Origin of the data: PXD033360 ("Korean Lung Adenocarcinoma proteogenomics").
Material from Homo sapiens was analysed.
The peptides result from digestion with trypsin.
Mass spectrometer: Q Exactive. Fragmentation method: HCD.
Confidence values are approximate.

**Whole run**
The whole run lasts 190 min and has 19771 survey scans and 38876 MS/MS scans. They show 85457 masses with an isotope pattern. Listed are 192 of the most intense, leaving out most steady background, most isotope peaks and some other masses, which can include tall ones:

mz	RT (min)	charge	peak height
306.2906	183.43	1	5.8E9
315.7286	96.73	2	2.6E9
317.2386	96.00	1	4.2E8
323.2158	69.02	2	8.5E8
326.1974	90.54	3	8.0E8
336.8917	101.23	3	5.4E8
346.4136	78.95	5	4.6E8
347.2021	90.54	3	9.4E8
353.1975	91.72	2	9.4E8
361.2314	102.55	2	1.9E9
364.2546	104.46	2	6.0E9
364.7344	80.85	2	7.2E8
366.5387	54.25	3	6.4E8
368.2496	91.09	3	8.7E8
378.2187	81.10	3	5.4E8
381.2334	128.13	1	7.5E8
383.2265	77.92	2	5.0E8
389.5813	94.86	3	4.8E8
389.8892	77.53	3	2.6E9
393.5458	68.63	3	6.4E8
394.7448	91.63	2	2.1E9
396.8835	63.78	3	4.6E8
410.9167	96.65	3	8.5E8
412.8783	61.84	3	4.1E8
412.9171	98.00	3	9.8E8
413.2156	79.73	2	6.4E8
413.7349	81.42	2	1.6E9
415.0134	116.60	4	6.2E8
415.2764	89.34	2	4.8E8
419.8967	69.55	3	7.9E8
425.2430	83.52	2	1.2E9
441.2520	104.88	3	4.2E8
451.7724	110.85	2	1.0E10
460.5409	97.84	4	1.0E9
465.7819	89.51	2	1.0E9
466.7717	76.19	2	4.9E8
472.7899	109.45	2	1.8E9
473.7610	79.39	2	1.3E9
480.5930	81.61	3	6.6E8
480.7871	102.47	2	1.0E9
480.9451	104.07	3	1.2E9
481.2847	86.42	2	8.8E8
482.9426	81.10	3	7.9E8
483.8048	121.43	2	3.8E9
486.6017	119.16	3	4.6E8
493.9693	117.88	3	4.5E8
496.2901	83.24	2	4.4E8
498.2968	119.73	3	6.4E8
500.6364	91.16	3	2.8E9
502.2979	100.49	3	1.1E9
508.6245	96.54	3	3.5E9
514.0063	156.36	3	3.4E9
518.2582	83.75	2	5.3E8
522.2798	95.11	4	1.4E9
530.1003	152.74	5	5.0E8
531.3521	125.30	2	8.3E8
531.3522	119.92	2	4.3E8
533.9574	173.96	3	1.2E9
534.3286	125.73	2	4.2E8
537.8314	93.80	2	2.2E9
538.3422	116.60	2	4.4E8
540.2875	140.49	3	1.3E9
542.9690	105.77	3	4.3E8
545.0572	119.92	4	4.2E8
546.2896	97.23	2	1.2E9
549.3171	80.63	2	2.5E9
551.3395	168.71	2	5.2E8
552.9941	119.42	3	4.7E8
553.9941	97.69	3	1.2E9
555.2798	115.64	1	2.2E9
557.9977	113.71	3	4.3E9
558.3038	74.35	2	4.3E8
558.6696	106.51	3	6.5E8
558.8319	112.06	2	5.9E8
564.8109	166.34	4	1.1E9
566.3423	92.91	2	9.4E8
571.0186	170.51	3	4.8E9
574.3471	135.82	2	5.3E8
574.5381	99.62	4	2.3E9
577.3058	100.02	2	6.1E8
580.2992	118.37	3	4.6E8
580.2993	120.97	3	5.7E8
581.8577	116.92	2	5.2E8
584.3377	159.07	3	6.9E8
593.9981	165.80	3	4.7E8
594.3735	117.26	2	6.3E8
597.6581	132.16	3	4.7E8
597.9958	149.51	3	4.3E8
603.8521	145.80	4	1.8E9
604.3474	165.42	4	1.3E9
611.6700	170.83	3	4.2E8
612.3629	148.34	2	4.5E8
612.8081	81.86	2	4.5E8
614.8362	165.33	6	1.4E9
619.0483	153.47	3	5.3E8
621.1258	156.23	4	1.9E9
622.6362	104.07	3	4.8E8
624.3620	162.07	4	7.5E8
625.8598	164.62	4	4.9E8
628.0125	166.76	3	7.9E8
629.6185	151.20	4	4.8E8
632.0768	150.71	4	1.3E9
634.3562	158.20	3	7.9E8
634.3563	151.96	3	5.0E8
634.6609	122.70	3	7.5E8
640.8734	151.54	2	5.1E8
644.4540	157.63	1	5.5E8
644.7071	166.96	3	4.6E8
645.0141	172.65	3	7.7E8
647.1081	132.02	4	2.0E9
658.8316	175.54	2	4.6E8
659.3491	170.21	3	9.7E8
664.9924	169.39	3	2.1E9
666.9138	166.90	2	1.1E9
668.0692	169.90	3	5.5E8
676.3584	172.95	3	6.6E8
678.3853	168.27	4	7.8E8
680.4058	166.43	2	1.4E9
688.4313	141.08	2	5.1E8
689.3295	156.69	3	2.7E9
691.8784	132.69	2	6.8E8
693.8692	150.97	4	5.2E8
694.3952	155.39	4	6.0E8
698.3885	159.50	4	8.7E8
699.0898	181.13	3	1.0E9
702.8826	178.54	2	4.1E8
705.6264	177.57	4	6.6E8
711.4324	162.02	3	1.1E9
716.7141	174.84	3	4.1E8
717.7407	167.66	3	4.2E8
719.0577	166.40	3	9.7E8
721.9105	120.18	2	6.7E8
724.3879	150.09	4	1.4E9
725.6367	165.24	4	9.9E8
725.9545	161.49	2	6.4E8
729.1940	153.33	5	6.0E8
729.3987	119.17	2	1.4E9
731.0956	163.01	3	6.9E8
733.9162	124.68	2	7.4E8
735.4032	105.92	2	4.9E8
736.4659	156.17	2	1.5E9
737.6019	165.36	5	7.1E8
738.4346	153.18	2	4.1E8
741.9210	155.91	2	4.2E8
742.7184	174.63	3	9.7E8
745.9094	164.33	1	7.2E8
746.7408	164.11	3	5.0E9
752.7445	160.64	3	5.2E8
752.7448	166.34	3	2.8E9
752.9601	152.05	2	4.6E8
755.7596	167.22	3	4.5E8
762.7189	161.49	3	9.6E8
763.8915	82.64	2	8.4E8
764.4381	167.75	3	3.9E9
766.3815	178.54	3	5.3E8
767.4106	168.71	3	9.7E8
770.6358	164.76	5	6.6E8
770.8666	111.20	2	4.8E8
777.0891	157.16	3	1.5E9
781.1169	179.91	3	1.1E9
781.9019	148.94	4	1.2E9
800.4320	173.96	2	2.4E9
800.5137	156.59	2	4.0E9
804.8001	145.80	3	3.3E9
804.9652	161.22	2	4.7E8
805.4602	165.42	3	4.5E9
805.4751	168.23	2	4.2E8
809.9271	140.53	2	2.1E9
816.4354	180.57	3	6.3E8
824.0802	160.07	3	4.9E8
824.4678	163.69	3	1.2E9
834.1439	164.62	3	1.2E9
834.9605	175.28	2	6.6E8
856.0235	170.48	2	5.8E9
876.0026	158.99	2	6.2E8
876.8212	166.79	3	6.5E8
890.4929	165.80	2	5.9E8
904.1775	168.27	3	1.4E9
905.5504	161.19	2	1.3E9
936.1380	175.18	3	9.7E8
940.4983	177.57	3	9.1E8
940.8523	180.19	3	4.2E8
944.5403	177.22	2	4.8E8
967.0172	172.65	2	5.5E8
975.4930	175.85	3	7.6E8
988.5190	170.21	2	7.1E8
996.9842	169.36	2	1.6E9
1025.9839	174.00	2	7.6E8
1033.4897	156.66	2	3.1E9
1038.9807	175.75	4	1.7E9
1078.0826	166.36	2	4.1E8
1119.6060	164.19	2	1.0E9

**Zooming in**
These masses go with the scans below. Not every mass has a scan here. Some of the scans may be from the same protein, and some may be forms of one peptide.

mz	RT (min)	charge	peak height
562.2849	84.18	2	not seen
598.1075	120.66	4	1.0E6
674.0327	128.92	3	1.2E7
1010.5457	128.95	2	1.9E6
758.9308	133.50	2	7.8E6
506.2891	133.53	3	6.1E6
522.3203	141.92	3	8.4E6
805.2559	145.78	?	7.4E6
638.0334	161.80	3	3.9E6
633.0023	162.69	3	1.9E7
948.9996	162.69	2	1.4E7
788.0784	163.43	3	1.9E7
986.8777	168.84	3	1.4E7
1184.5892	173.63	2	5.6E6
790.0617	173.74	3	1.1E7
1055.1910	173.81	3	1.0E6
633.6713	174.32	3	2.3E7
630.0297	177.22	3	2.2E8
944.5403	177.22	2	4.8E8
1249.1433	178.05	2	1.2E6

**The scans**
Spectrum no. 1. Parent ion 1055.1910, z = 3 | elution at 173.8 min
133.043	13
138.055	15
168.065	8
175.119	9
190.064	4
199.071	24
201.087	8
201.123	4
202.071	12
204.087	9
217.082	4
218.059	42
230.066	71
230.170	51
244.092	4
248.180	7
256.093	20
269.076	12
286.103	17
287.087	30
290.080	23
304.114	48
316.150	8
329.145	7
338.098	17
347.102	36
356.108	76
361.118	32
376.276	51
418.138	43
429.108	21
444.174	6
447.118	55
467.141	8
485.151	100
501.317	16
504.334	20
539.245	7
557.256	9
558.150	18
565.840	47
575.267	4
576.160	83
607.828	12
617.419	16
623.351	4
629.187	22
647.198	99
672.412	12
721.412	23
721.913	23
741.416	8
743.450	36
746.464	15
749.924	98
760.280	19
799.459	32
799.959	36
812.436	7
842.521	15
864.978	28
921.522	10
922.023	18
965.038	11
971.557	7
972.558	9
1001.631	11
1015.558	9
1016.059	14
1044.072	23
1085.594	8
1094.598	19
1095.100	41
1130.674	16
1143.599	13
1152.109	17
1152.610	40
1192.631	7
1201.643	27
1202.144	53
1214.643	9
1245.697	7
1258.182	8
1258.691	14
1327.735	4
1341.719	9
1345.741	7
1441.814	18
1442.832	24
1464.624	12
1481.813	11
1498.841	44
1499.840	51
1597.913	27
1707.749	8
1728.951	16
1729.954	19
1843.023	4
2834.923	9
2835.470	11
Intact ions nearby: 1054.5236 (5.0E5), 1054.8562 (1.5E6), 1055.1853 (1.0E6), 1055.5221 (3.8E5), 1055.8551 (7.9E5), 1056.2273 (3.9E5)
Fragment assignments: y1 at 175.12; whole tag at 230.17; b4 at 672.41; b5 at 743.45; b6 at 842.52; b7 at 971.56; b7 isotope at 972.56; b8 at 1085.59; b9 at 1214.64; b10 at 1327.74; y11 at 1464.62; y14 at 1707.75
Best match: (tmt)-EVTLAVENELQGSVTEYEFSQEEFR at M+1
Confidence: likely

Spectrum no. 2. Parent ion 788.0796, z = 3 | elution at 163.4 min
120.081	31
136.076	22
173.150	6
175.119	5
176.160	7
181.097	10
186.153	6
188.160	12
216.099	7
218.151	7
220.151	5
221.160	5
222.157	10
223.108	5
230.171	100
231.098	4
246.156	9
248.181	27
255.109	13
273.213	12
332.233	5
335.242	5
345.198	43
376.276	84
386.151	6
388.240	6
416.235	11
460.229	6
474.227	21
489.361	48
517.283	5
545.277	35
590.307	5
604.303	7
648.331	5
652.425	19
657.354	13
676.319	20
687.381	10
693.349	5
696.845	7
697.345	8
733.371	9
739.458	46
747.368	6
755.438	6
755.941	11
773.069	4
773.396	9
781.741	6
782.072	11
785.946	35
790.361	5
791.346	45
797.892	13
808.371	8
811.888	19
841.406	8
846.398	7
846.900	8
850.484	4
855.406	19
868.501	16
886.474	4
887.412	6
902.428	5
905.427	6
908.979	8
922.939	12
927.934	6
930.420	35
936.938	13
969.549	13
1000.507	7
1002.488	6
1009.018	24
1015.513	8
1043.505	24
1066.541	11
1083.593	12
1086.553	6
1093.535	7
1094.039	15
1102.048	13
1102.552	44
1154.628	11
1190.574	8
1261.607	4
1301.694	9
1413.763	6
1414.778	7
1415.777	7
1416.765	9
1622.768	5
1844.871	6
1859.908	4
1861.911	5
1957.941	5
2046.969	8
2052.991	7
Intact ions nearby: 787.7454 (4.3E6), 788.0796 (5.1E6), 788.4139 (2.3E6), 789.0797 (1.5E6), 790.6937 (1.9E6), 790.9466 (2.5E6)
Fragment assignments: imm(F) at 120.08; imm(Y) at 136.08; internal NT at 216.10; whole tag at 230.17; internal TE at 231.10; b1 at 345.20; y1 at 376.28; a2 at 388.24; b2 at 416.24; b6 2+ at 474.23; y2 at 489.36; a3 at 517.28; b3 at 545.28; b8 2+ at 604.30; y3 at 652.43; b4 at 676.32; b10 2+ at 696.85; b10 2+ isotope at 697.35; y4 at 739.46; b11 2+ at 747.37; precursor-H2O 3+ at 781.74; precursor-NH3 3+ at 782.07; y11 2+ at 785.95; b5 at 791.35; b12 2+ at 811.89; b13-H2O 2+ at 846.40; b13-NH3 2+ at 846.90; y5-H2O at 850.48; b13 2+ at 855.41; y5 at 868.50; y13 2+ at 908.98; b14-H2O 2+ at 927.93; b6-NH3 at 930.42; b14 2+ at 936.94; y6 at 969.55; y15-NH3 2+ at 1000.51; y15 2+ at 1009.02; b7-NH3 at 1043.51; y7 at 1083.59; y8 at 1154.63; b8-NH3 at 1190.57; b9-NH3 at 1261.61; y9 at 1301.69; y10 at 1414.78; y10 isotope at 1415.78; b12 at 1622.77
Best match: (tmt)-DAEMDRIFANTESYLK(tmt) at M+1
Confidence: near certain

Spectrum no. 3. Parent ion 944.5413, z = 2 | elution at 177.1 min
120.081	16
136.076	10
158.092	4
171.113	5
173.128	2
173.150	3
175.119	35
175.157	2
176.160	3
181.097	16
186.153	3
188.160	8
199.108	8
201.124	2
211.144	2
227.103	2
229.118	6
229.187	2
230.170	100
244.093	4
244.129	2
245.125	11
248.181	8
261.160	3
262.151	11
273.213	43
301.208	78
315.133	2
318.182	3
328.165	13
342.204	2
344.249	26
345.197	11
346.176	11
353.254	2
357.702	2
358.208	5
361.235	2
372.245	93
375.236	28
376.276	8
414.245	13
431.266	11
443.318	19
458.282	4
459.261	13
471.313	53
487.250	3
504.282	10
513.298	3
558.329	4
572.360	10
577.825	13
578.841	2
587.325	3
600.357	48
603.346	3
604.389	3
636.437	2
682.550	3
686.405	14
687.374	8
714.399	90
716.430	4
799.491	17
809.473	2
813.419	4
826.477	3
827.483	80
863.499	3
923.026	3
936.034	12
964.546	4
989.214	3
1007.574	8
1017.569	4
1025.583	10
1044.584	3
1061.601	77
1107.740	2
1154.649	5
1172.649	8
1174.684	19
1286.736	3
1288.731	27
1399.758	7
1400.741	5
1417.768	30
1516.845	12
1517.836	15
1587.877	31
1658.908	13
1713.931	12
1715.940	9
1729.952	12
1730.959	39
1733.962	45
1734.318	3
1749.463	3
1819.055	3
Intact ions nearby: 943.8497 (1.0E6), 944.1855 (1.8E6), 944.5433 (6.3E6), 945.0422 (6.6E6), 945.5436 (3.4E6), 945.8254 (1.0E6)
Fragment assignments: imm(F) at 120.08; y1-NH3 at 158.09; internal AV at 171.11; internal LS-CO at 173.13; y1 at 175.12; internal PT-H2O at 181.10; internal PT at 199.11; internal LS at 201.12; internal LP at 211.14; internal VE at 229.12; whole tag at 230.17; internal EN at 244.09; y2-NH3 at 245.13; internal FL at 261.16; y2 at 262.15; a1 at 273.21; b1 at 301.21; internal PTF-H2O at 328.17; internal LVE at 342.20; a2 at 344.25; internal PTF at 346.18; y3-NH3 at 358.21; b2 at 372.25; y3 at 375.24; a3 at 443.32; internal LPTF at 459.26; b3 at 471.31; y4-NH3 at 487.25; y4 at 504.28; internal PTFLV at 558.33; a4 at 572.36; y10-H2O 2+ at 578.84; b4 at 600.36; y5 at 603.35; a5 at 686.41; internal PTFLVE at 687.37; b5 at 714.40; y6 at 716.43; a6 at 799.49; b6-H2O at 809.47; b6 at 827.48; y7 at 863.50; precursor-NH3 2+ at 936.03; y8 at 964.55; b8-H2O at 1007.57; b8 at 1025.58; y9 at 1061.60; b9-H2O at 1154.65; b9 at 1172.65; y10 at 1174.68; y11 at 1288.73; y12-H2O at 1399.76; y12-NH3 at 1400.74; y12 at 1417.77; y13 at 1516.85; y13 isotope at 1517.84; y14 at 1587.88
Best match: (tmt)-AAVENLPTFLVELSR
Confidence: near certain

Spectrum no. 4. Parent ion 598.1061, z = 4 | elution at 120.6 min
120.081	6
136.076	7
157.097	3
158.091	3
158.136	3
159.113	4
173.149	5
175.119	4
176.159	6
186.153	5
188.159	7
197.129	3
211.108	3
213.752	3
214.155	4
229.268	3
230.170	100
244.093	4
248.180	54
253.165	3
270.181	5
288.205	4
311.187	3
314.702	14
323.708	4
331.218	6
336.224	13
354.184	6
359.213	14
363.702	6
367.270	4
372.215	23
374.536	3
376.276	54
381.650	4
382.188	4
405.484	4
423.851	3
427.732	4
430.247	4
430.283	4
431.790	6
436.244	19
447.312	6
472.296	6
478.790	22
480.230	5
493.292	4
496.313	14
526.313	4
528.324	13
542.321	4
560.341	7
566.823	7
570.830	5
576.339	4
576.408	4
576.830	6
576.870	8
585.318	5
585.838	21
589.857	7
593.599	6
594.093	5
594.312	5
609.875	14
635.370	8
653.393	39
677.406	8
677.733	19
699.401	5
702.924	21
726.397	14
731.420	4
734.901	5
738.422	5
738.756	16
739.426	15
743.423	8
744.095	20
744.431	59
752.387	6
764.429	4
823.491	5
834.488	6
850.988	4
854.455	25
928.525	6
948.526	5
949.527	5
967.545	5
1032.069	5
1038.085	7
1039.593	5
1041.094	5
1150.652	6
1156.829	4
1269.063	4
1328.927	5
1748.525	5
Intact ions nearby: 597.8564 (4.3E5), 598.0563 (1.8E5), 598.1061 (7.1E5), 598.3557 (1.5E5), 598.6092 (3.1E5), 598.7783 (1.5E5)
Fragment assignments: whole tag at 230.17; b3 2+ at 314.70; a1 at 331.22; b1 at 359.21; b4-NH3 2+ at 363.70; y2 2+ at 367.27; b4 2+ at 372.22; y1 at 376.28; b5-NH3 2+ at 427.73; y3 2+ at 431.79; b5 2+ at 436.24; b2 at 472.30; y4 2+ at 496.31; b7 2+ at 542.32; y5 2+ at 560.34; b8-H2O 2+ at 576.83; b8 2+ at 585.84; precursor-NH3 4+ at 593.60; y6 2+ at 609.88; b9 2+ at 635.37; y7 2+ at 653.39; y13 3+ at 677.41; b10 2+ at 699.40; y8 2+ at 702.92; b4-NH3 at 726.40; b4 at 743.42; b4 isotope at 744.43; y10 2+ at 823.49; b5-NH3 at 854.46; b6-NH3 at 967.55
Best match: (tmt)-ELRDQIVSVQEEK(tmt)K(tmt) at M+1
Confidence: near certain

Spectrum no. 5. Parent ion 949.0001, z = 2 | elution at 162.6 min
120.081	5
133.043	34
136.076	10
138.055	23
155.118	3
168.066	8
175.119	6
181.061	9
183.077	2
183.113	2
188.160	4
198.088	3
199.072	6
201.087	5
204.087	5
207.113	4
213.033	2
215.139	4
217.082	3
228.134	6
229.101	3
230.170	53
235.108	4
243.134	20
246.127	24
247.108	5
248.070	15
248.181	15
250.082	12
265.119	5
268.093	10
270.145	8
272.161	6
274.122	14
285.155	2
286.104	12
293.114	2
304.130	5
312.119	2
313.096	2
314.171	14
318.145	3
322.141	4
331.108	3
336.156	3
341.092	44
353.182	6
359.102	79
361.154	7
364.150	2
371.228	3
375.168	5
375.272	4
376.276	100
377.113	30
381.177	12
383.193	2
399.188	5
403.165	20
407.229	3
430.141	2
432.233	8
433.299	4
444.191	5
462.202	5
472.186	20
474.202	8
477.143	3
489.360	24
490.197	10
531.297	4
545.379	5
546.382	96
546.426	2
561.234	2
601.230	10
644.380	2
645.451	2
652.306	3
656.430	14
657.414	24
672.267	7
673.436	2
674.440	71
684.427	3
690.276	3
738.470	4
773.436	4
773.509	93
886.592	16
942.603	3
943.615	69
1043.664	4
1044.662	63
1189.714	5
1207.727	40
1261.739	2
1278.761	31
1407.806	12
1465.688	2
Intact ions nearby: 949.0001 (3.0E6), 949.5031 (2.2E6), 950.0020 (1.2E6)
Fragment assignments: imm(C(cam)) at 133.04; imm(Y) at 136.08; internal EA-H2O at 183.08; b2-H2O at 199.07; internal EA at 201.09; internal AY-CO at 207.11; internal LE-CO at 215.14; b2 at 217.08; internal VQ at 228.13; whole tag at 230.17; internal AY at 235.11; internal LE at 243.13; internal C(cam)L-CO at 246.13; internal YT-H2O at 247.11; internal SC(cam) at 248.07; internal YT at 265.12; internal TGI at 272.16; internal C(cam)L at 274.12; internal VQG at 285.16; internal YTG-H2O at 304.13; internal LEA at 314.17; internal AYT-H2O at 318.15; internal YTG at 322.14; internal AYT at 336.16; b3-H2O at 359.10; internal SC(cam)L at 361.15; internal EAY at 364.15; internal TGIV at 371.23; y1 at 376.28; b3 at 377.11; internal C(cam)LE at 403.17; a4 at 462.20; b4-H2O at 472.19; internal C(cam)LEA at 474.20; y2 at 489.36; b4 at 490.20; y3 at 546.38; b5-H2O at 601.23; y4-H2O at 656.43; y4-NH3 at 657.41; b6-H2O at 672.27; y4 at 674.44; b6 at 690.28; y5 at 773.51; y6 at 886.59; y7 at 943.62; y8 at 1044.66; y9-H2O at 1189.71; y9 at 1207.73; y10-NH3 at 1261.74; y10 at 1278.76; y11 at 1407.81
Best match: ESC(cam)LEAYTGIVQGLK(tmt)
Confidence: near certain

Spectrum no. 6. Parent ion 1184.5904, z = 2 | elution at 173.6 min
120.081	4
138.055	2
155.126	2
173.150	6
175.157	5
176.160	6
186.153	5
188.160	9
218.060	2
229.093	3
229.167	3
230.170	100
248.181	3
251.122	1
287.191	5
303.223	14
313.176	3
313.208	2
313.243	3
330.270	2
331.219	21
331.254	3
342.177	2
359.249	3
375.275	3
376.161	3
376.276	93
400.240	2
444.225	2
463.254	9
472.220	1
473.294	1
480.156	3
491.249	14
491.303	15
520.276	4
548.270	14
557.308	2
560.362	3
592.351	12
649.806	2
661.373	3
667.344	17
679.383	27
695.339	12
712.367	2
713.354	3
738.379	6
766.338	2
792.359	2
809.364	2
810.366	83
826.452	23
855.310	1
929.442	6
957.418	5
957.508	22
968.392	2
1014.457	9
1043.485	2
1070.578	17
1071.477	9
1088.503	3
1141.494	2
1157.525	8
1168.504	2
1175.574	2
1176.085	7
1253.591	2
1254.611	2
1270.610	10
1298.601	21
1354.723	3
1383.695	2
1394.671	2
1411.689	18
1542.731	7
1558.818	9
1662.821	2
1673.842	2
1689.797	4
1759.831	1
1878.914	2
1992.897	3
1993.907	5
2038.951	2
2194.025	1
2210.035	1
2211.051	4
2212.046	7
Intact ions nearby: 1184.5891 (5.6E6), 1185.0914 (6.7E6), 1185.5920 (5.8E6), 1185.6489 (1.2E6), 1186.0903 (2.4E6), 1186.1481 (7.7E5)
Fragment assignments: imm(F) at 120.08; internal C(cam)G at 218.06; internal GGN at 229.09; whole tag at 230.17; a1 at 303.22; b1 at 331.22; internal GGNI at 342.18; y1-NH3 at 359.25; internal FGGN at 376.16; y1 at 376.28; a2 at 463.25; y2-H2O at 473.29; internal C(cam)GFD at 480.16; b2 at 491.25; y2 at 491.30; a3 at 520.28; b3 at 548.27; y3 at 592.35; y4-H2O at 661.37; a4 at 667.34; y4 at 679.38; b4 at 695.34; b5-H2O at 792.36; b5 at 810.37; y5 at 826.45; b7 at 1014.46; a8 at 1043.49; y7 at 1070.58; b8 at 1071.48; b9-NH3 at 1168.50; precursor-NH3 2+ at 1176.09; a10 at 1270.61; b10 at 1298.60; y10 at 1354.72; a11 at 1383.70; b11-NH3 at 1394.67; b11 at 1411.69; b12 at 1542.73; y12 at 1558.82; y13 at 1673.84; b13 at 1689.80; b16 at 1992.90; b16 isotope at 1993.91
Best match: (tmt)-TC(cam)GFDFGGNIIMFSTDK(tmt)
Confidence: near certain

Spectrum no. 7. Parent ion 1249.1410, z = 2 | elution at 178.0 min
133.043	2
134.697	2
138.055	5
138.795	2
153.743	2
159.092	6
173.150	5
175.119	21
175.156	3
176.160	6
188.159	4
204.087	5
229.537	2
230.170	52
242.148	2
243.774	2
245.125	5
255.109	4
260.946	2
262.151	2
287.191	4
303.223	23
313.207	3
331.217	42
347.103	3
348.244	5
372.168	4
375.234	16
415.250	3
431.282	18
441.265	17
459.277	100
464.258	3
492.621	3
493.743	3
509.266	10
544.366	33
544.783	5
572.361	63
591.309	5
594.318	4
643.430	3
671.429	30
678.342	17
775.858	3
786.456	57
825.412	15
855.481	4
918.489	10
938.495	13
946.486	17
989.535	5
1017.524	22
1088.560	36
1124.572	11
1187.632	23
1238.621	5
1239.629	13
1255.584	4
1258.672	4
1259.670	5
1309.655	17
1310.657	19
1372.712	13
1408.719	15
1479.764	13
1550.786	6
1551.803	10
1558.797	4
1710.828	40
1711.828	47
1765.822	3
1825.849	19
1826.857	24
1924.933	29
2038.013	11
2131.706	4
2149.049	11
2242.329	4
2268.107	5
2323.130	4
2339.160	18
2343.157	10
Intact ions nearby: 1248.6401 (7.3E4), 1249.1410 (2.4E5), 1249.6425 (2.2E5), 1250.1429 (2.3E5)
Fragment assignments: imm(C(cam)) at 133.04; imm(W) at 159.09; y1 at 175.12; whole tag at 230.17; internal QI at 242.15; y2-NH3 at 245.13; y2 at 262.15; a1 at 303.22; b1 at 331.22; internal DC(cam)A at 347.10; internal ANW at 372.17; y3 at 375.23; a2 at 431.28; b2-H2O at 441.27; b2 at 459.28; a3 at 544.37; b3 at 572.36; y5 at 591.31; a4 at 643.43; b4 at 671.43; y6 at 678.34; b5 at 786.46; y7 at 825.41; a6 at 918.49; y8 at 938.50; b6 at 946.49; a7 at 989.54; b7 at 1017.52; b8 at 1088.56; y9 at 1124.57; b9 at 1187.63; y10 at 1238.62; precursor-H2O 2+ at 1239.63; b10 at 1258.67; b10 isotope at 1259.67; y11 at 1309.66; y11 isotope at 1310.66; b11 at 1372.71; y12 at 1408.72; y13 at 1479.76; y14 at 1550.79; b12 at 1558.80; y15 at 1710.83; y15 isotope at 1711.83; y16 at 1825.85; y16 isotope at 1826.86; y17 at 1924.93; y18 at 2038.01; y19-NH3 at 2149.05
Best match: (tmt)-TQIVDC(cam)AAVANWIFSSELSR at M+1
Confidence: near certain

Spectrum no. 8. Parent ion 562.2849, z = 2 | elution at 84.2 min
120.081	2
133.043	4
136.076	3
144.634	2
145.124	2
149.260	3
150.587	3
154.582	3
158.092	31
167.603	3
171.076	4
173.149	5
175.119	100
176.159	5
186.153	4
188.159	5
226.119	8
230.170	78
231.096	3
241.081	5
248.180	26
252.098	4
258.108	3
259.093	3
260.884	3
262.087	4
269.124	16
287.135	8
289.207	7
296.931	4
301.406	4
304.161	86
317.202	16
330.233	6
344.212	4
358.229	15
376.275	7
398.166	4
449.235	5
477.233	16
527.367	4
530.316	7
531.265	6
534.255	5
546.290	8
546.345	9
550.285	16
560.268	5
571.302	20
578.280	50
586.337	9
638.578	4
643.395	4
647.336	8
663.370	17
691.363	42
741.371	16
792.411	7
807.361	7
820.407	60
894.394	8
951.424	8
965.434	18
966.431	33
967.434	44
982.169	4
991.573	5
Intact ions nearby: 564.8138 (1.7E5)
Fragment assignments: imm(C(cam)) at 133.04; y1-NH3 at 158.09; y1 at 175.12; whole tag at 230.17; internal EE-CO at 231.10; internal EE-H2O at 241.08; internal EE at 259.09; internal C(cam)T at 262.09; y2-NH3 at 287.14; a1 at 289.21; y2 at 304.16; b1 at 317.20; a2 at 449.24; b2 at 477.23; y4 at 546.29; a3 at 550.29; b3-H2O at 560.27; b3 at 578.28; y5 at 647.34; a4 at 663.37; b4 at 691.36; a5 at 792.41; y6 at 807.36; b5 at 820.41
Best match: (tmt)-SC(cam)TLEER
Confidence: near certain

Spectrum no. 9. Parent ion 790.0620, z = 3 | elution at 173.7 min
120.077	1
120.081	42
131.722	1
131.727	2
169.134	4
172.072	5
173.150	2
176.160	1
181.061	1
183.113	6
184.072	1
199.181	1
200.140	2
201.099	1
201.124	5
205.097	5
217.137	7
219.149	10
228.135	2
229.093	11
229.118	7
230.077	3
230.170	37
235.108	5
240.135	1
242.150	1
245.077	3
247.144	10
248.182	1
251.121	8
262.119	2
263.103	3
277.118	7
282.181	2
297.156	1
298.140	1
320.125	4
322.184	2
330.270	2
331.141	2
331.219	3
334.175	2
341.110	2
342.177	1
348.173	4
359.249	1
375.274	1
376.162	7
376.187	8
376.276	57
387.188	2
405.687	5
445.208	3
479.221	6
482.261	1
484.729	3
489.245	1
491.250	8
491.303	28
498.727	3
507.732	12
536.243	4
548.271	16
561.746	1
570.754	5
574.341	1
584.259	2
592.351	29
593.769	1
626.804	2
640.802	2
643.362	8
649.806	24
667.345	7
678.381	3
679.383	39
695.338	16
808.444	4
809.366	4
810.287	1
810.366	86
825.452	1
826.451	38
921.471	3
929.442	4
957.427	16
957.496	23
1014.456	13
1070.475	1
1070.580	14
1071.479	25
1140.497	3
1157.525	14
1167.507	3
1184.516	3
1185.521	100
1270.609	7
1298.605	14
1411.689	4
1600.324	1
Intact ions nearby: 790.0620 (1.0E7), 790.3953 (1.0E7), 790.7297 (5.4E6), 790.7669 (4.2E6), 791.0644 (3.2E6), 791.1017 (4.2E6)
Same neutral mass as scan 6, at another charge and at about the same time. Shared peaks include scan 6's b10, b11, y1, y2, y3, y4, y5 and y7.
Fragment assignments: imm(F) at 120.08; internal GN at 172.07; internal NI-CO at 200.14; internal GF at 205.10; internal NI at 228.14; internal GGN at 229.09; whole tag at 230.17; internal FS at 235.11; internal FGG at 262.12; internal FD at 263.10; internal GFD at 320.13; b1 at 331.22; internal GGNI at 342.18; y1-NH3 at 359.25; internal FGGN at 376.16; y1 at 376.28; b2 at 491.25; y2 at 491.30; b3 at 548.27; y3-H2O at 574.34; y3 at 592.35; a4 at 667.35; y4 at 679.38; b4 at 695.34; y5-H2O at 808.44; b5 at 810.37; y5 at 826.45; a6 at 929.44; b6 at 957.43; y6 at 957.50; b7 at 1014.46; y7 at 1070.58; b8 at 1071.48; a9 at 1157.53; b9-H2O at 1167.51; b9 at 1185.52; a10 at 1270.61; b10 at 1298.61; b11 at 1411.69
Best match: (tmt)-TC(cam)GFDFGGNIIMFSTDK(tmt)
Confidence: near certain

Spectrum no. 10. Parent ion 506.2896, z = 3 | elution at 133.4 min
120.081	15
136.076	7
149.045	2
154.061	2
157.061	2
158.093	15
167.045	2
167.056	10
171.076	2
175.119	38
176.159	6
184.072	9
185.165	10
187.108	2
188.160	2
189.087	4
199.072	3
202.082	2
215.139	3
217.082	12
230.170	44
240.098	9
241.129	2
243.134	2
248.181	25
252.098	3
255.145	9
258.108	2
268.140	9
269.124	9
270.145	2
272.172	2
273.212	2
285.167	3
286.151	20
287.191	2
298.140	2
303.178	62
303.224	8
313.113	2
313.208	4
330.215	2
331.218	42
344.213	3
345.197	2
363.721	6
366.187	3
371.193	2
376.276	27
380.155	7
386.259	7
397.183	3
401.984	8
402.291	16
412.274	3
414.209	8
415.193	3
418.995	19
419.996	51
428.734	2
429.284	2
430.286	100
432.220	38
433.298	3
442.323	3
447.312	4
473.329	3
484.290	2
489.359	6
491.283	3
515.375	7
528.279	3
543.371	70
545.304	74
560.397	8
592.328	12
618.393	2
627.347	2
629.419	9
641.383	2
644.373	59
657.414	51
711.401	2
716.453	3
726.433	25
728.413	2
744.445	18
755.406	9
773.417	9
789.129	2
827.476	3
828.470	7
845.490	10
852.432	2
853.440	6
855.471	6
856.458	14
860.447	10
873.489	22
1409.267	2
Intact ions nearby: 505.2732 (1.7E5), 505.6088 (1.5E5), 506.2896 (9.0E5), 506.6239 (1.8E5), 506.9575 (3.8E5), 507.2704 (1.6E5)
Fragment assignments: y1-NH3 at 158.09; y1 at 175.12; internal NS-H2O at 184.07; internal SE-CO at 189.09; internal SE-H2O at 199.07; internal NS at 202.08; internal LE-CO at 215.14; internal SE at 217.08; whole tag at 230.17; internal EQ-H2O at 240.10; internal LE at 243.13; internal EQ at 258.11; y2-H2O at 285.17; y2-NH3 at 286.15; y2 at 303.18; a1 at 303.22; b1 at 331.22; internal LEQ at 371.19; a2 at 402.29; b2-H2O at 412.27; y3-H2O at 414.21; y3-NH3 at 415.19; b2 at 430.29; y3 at 432.22; a3 at 515.38; y4-NH3 at 528.28; b3 at 543.37; y4 at 545.30; y5-NH3 at 627.35; a4 at 629.42; y5 at 644.37; b4 at 657.41; a5 at 716.45; b5-H2O at 726.43; b5 at 744.45; y6-H2O at 755.41; y6 at 773.42; a6 at 845.49; b6-H2O at 855.47; b6-NH3 at 856.46; y7 at 860.45; b6 at 873.49
Best match: (tmt)-TVLNSEVLEQR
Confidence: near certain

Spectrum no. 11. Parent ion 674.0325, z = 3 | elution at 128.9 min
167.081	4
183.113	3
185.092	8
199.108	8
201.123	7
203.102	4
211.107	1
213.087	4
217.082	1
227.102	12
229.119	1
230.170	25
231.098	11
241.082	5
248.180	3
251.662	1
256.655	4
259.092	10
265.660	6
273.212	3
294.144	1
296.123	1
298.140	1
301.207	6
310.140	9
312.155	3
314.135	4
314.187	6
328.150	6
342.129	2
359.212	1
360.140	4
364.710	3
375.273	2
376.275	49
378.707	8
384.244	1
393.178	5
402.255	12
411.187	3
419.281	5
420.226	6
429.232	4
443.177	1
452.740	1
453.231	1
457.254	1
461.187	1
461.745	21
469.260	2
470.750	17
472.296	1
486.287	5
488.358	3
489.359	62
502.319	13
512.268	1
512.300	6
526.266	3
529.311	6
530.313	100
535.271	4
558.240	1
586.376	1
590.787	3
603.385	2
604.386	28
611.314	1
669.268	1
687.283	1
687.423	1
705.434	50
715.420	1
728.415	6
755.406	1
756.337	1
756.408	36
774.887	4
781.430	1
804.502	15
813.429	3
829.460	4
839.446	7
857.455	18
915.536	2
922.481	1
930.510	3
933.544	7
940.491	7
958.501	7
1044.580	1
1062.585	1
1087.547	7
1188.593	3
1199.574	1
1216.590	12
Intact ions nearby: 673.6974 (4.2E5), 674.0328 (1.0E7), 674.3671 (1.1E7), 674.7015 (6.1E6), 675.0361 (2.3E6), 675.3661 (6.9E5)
Fragment assignments: internal VT-H2O at 183.11; internal TT-H2O at 185.09; internal PE-CO at 199.11; internal VT at 201.12; internal TT at 203.10; internal EV-H2O at 211.11; internal ET-H2O at 213.09; internal TD at 217.08; internal PE at 227.10; internal EV at 229.12; whole tag at 230.17; internal ET at 231.10; internal EE-H2O at 241.08; internal EE at 259.09; a1 at 273.21; b1 at 301.21; internal PET-H2O at 310.14; internal PET at 328.15; internal TEE-H2O at 342.13; internal TEE at 360.14; y1 at 376.28; b2-H2O at 384.24; b2 at 402.26; internal VTDL at 429.23; internal ETTE at 461.19; y2 at 489.36; a3 at 502.32; b3-H2O at 512.30; b3 at 530.31; internal PETTE at 558.24; y3-H2O at 586.38; y3 at 604.39; internal PETTEE at 687.28; y4-H2O at 687.42; y4 at 705.43; a5 at 728.42; b5 at 756.41; y5 at 804.50; a6 at 829.46; b6-H2O at 839.45; b6 at 857.46; y6-H2O at 915.54; a7 at 930.51; y6 at 933.54; b7-H2O at 940.49; b7 at 958.50; y7-H2O at 1044.58; y7 at 1062.59; b8 at 1087.55; a9 at 1188.59; b9 at 1216.59
Best match: (tmt)-ATQPETTEEVTDLK(tmt)
Confidence: near certain

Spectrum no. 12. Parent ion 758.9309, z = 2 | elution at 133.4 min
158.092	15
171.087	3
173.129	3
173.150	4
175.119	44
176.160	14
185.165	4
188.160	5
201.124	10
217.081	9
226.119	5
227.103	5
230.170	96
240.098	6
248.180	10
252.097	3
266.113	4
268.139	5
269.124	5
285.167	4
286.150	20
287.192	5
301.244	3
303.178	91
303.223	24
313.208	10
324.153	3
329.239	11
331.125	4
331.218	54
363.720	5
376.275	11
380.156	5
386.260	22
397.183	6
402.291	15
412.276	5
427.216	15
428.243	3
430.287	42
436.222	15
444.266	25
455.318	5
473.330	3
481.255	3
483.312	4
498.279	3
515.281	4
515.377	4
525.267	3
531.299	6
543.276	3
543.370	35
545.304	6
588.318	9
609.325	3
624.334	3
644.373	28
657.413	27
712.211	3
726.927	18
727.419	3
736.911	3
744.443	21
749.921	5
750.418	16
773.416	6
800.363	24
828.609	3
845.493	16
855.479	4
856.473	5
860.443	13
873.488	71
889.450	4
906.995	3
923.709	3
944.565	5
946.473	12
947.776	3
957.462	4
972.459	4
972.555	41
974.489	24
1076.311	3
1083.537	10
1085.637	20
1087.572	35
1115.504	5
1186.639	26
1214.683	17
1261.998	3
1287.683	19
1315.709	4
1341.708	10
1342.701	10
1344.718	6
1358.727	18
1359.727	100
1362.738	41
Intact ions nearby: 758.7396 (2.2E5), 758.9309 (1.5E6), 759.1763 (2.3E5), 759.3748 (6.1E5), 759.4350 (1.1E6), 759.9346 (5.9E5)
Same neutral mass as scan 10, in a different charge state and at about the same time. The peaks in common include that scan's b5, b6, y1, y2, y4, y5, y6 and y7.
Fragment assignments: y1-NH3 at 158.09; y1 at 175.12; internal SE at 217.08; whole tag at 230.17; y2-H2O at 285.17; y2-NH3 at 286.15; y2 at 303.18; a1 at 303.22; internal NSE at 331.13; b1 at 331.22; a2 at 402.29; b2-H2O at 412.28; b2 at 430.29; a3 at 515.38; b3 at 543.37; y4 at 545.30; y5 at 644.37; b4 at 657.41; b5-NH3 at 727.42; b5 at 744.44; precursor-H2O 2+ at 749.92; precursor-NH3 2+ at 750.42; y6 at 773.42; a6 at 845.49; b6-H2O at 855.48; y7 at 860.44; b6 at 873.49; a7 at 944.57; y8-NH3 at 957.46; b7 at 972.56; y8 at 974.49; b8 at 1085.64; y9 at 1087.57; y10 at 1186.64; b9 at 1214.68
Best match: (tmt)-TVLNSEVLEQR
Confidence: near certain

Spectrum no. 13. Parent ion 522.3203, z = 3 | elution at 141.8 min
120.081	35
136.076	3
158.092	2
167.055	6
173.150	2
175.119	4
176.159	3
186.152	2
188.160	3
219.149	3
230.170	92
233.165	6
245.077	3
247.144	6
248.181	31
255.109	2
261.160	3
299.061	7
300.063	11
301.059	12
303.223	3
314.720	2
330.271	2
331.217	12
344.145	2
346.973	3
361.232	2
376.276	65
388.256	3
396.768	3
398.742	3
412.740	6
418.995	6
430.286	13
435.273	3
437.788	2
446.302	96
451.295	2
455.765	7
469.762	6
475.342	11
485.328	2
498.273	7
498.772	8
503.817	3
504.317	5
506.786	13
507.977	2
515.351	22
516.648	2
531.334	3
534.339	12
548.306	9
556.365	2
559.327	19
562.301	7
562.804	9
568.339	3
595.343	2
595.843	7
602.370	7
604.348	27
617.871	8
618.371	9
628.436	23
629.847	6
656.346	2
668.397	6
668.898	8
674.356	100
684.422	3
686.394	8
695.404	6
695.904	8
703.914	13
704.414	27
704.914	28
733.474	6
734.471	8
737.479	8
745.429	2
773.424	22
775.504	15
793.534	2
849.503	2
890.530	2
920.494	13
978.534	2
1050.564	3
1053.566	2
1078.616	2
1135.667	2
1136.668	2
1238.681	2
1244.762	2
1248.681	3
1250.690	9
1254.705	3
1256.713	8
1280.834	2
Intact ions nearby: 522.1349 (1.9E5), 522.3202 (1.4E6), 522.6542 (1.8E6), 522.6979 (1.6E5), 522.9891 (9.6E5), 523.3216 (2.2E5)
Fragment assignments: imm(F) at 120.08; internal VF-CO at 219.15; whole tag at 230.17; internal FL-CO at 233.17; internal ED at 245.08; internal VF at 247.14; internal FL at 261.16; a1 at 303.22; y3-NH3 2+ at 314.72; b1 at 331.22; internal VED at 344.15; y1 at 376.28; y4-NH3 2+ at 388.26; y4 2+ at 396.77; b2 at 430.29; y5-NH3 2+ at 437.79; y5 2+ at 446.30; y6 2+ at 503.82; y2-NH3 at 515.35; precursor-NH3 3+ at 516.65; a3 at 531.33; b3 at 559.33; y7 2+ at 568.34; b8 2+ at 595.34; y8 2+ at 617.87; y8 2+ isotope at 618.37; y3-NH3 at 628.44; b4-H2O at 656.35; b4 at 674.36; a5 at 745.43; b5 at 773.42; y4-NH3 at 775.50; b6 at 920.49; y7 at 1135.67; y7 isotope at 1136.67
Best match: (tmt)-TVEDVFLRK(tmt)
Confidence: near certain

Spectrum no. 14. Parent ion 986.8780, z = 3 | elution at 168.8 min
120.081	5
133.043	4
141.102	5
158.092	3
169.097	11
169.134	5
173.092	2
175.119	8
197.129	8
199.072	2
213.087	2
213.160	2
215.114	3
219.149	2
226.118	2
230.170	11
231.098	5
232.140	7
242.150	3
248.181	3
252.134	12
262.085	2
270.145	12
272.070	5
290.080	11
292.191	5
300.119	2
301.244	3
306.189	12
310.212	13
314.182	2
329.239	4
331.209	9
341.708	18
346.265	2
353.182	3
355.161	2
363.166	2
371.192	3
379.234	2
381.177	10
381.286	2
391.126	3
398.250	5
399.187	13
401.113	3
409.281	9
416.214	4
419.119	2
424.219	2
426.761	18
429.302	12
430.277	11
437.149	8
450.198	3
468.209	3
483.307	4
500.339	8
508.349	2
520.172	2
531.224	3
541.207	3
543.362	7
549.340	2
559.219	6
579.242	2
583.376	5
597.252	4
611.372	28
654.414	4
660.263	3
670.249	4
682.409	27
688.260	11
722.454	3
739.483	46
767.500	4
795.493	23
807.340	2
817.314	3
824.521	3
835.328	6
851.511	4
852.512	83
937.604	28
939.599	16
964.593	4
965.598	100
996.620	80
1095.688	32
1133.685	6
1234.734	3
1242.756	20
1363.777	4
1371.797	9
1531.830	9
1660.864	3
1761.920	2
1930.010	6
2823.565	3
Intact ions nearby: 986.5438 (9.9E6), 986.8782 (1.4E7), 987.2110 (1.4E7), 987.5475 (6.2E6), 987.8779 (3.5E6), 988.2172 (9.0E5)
Fragment assignments: imm(F) at 120.08; imm(C(cam)) at 133.04; y1-NH3 at 158.09; y1 at 175.12; y2-NH3 at 215.11; whole tag at 230.17; y2 at 232.14; internal ALG at 242.15; internal PAT-H2O at 252.13; internal PAT at 270.15; a1 at 301.24; internal LPV at 310.21; y3-NH3 at 314.18; b1 at 329.24; y3 at 331.21; internal TEC(cam) at 391.13; internal PATE at 399.19; internal PVIV at 409.28; y4 at 430.28; internal C(cam)EF at 437.15; internal PVIVV at 508.35; internal TEC(cam)E at 520.17; y5 at 543.36; internal PATEC(cam) at 559.22; b4-CH4SO at 611.37; b5-CH4SO at 682.41; internal PATEC(cam)E at 688.26; y7-NH3 at 722.45; y7 at 739.48; b6-CH4SO at 795.49; b7-CH4SO at 852.51; y9 at 939.60; b8-CH4SO at 965.60; y10 at 996.62; y11 at 1095.69; b10-CH4SO at 1133.69; b11-CH4SO at 1234.73; y12 at 1242.76; b12-CH4SO at 1363.78; y13 at 1371.80; y14 at 1531.83; y15 at 1660.86; y16 at 1761.92; y18 at 1930.01
Best match: (tmt)-VM(ox)AQALGIPATEC(cam)EFVGSLPVIVVGR
Confidence: very likely

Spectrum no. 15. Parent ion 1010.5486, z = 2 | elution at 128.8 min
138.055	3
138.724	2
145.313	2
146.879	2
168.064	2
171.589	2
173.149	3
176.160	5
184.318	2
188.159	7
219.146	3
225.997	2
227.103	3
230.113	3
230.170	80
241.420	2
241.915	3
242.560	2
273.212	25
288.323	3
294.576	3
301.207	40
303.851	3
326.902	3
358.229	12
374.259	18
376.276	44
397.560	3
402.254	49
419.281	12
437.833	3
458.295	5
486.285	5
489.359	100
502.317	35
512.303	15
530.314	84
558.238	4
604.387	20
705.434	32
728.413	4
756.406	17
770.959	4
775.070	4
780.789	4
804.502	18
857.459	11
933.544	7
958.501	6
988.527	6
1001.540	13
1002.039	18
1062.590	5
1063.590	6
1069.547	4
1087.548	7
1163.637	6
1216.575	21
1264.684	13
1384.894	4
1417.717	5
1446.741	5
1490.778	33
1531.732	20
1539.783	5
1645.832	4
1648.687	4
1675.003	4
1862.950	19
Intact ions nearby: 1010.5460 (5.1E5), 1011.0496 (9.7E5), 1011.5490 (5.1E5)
The same neutral mass as scan 11, in a different charge state and at about the same time. Shared peaks include scan 11's b8, y1, y2, y3, y4, y5, y6 and y7.
Fragment assignments: internal PE at 227.10; internal TQ at 230.11; whole tag at 230.17; a1 at 273.21; b1 at 301.21; a2 at 374.26; y1 at 376.28; b2 at 402.25; y2 at 489.36; a3 at 502.32; b3-H2O at 512.30; b3 at 530.31; internal PETTE at 558.24; y3 at 604.39; y4 at 705.43; a5 at 728.41; b5 at 756.41; y5 at 804.50; b6 at 857.46; y6 at 933.54; b7 at 958.50; precursor-H2O 2+ at 1001.54; precursor-NH3 2+ at 1002.04; y7 at 1062.59; y7 isotope at 1063.59; b8 at 1087.55; y8 at 1163.64; y9 at 1264.68; y11 at 1490.78; b12 at 1531.73
Best match: (tmt)-ATQPETTEEVTDLK(tmt)
Confidence: near certain

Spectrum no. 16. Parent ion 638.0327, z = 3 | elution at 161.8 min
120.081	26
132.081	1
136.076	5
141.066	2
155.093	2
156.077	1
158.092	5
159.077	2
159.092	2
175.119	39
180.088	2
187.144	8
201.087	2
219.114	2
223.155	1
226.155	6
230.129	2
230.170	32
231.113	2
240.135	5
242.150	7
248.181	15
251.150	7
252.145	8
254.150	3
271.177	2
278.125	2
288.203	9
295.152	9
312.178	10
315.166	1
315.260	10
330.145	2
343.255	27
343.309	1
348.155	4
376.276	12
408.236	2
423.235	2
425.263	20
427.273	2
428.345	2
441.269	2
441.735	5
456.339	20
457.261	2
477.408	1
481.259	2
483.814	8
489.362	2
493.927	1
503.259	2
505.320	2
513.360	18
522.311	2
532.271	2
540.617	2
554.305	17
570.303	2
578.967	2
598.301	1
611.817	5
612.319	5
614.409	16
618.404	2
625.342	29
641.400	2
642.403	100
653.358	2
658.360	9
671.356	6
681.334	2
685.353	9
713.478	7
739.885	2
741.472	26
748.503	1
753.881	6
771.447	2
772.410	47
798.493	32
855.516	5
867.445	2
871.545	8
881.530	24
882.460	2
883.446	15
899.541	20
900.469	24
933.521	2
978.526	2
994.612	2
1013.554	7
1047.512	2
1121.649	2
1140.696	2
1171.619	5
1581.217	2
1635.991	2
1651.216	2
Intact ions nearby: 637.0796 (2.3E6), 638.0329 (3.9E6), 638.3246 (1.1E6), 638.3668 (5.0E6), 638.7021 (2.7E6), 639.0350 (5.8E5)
Fragment assignments: imm(F) at 120.08; internal GT-H2O at 141.07; y1-NH3 at 158.09; internal GT at 159.08; y1 at 175.12; internal AE at 201.09; internal FA at 219.11; internal LH-CO at 223.16; whole tag at 230.17; internal LQ at 242.15; internal LH at 251.15; y2-NH3 at 295.15; y2 at 312.18; a1 at 315.26; internal FAE-H2O at 330.15; b1 at 343.26; internal FAE at 348.16; y3-NH3 at 408.24; y3 at 425.26; a2 at 428.35; y7-H2O 2+ at 441.74; b2 at 456.34; b3 at 513.36; y4 at 554.31; a4 at 614.41; y5 at 625.34; b4 at 642.40; a5 at 713.48; b5 at 741.47; y6 at 772.41; b6 at 798.49; a7 at 871.55; b7-H2O at 881.53; y7-H2O at 882.46; y7-NH3 at 883.45; b7 at 899.54; y7 at 900.47; b8-H2O at 994.61; y8 at 1013.55; y10 at 1171.62
Best match: (tmt)-LLGEVGTLQFAELHR
Confidence: near certain

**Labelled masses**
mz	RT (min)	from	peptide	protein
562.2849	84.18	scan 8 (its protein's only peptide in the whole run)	(tmt)-SC(cam)TLEER	PMM1 (rests on one peptide)
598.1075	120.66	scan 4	(tmt)-ELRDQIVSVQEEK(tmt)K(tmt) at M+1	SHTN1
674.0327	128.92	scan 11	(tmt)-ATQPETTEEVTDLK(tmt)	SHTN1
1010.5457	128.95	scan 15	(tmt)-ATQPETTEEVTDLK(tmt)	SHTN1
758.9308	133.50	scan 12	(tmt)-TVLNSEVLEQR	SHTN1
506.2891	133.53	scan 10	(tmt)-TVLNSEVLEQR	SHTN1
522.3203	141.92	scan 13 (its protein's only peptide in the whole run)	(tmt)-TVEDVFLRK(tmt)	MRPS24 (rests on one peptide)
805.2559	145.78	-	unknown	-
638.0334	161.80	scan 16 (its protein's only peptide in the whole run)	(tmt)-LLGEVGTLQFAELHR	PDGFRB (rests on one peptide)
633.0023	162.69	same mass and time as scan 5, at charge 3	ESC(cam)LEAYTGIVQGLK(tmt)	KPNB1
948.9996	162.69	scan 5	ESC(cam)LEAYTGIVQGLK(tmt)	KPNB1
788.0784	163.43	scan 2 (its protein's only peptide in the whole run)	(tmt)-DAEMDRIFANTESYLK(tmt) at M+1	NCBP1 (rests on one peptide)
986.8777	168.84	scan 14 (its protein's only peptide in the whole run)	(tmt)-VM(ox)AQALGIPATEC(cam)EFVGSLPVIVVGR	LPCAT4 (rests on one peptide)
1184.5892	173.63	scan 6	(tmt)-TC(cam)GFDFGGNIIMFSTDK(tmt)	EIF3I
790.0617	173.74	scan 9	(tmt)-TC(cam)GFDFGGNIIMFSTDK(tmt)	EIF3I
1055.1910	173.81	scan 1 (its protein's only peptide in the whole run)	(tmt)-EVTLAVENELQGSVTEYEFSQEEFR at M+1 (uncertain)	NUP160, if the peptide is right (rests on one peptide)
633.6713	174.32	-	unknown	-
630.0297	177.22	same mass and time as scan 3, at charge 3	(tmt)-AAVENLPTFLVELSR	KPNB1
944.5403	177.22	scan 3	(tmt)-AAVENLPTFLVELSR	KPNB1
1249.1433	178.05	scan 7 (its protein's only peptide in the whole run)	(tmt)-TQIVDC(cam)AAVANWIFSSELSR at M+1	NCBP1 (rests on one peptide)

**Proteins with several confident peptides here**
- Scans 2 and 7: 2 peptides of Nuclear cap-binding protein subunit 1 (NCBP1, Q09161). These scans cover residues 189-204 and 611-630 of its 790 residues.
- Scans 3 and 5: 2 peptides of Importin subunit beta-1 (KPNB1, Q14974). These scans cover residues 28-42 and 763-777 of its 876 residues.
- Scans 4, 10, 11, 12 and 15: 3 peptides of Shootin-1 (SHTN1, A0MZ66). These scans cover residues 146-159, 187-197 and 393-406 of its 631 residues.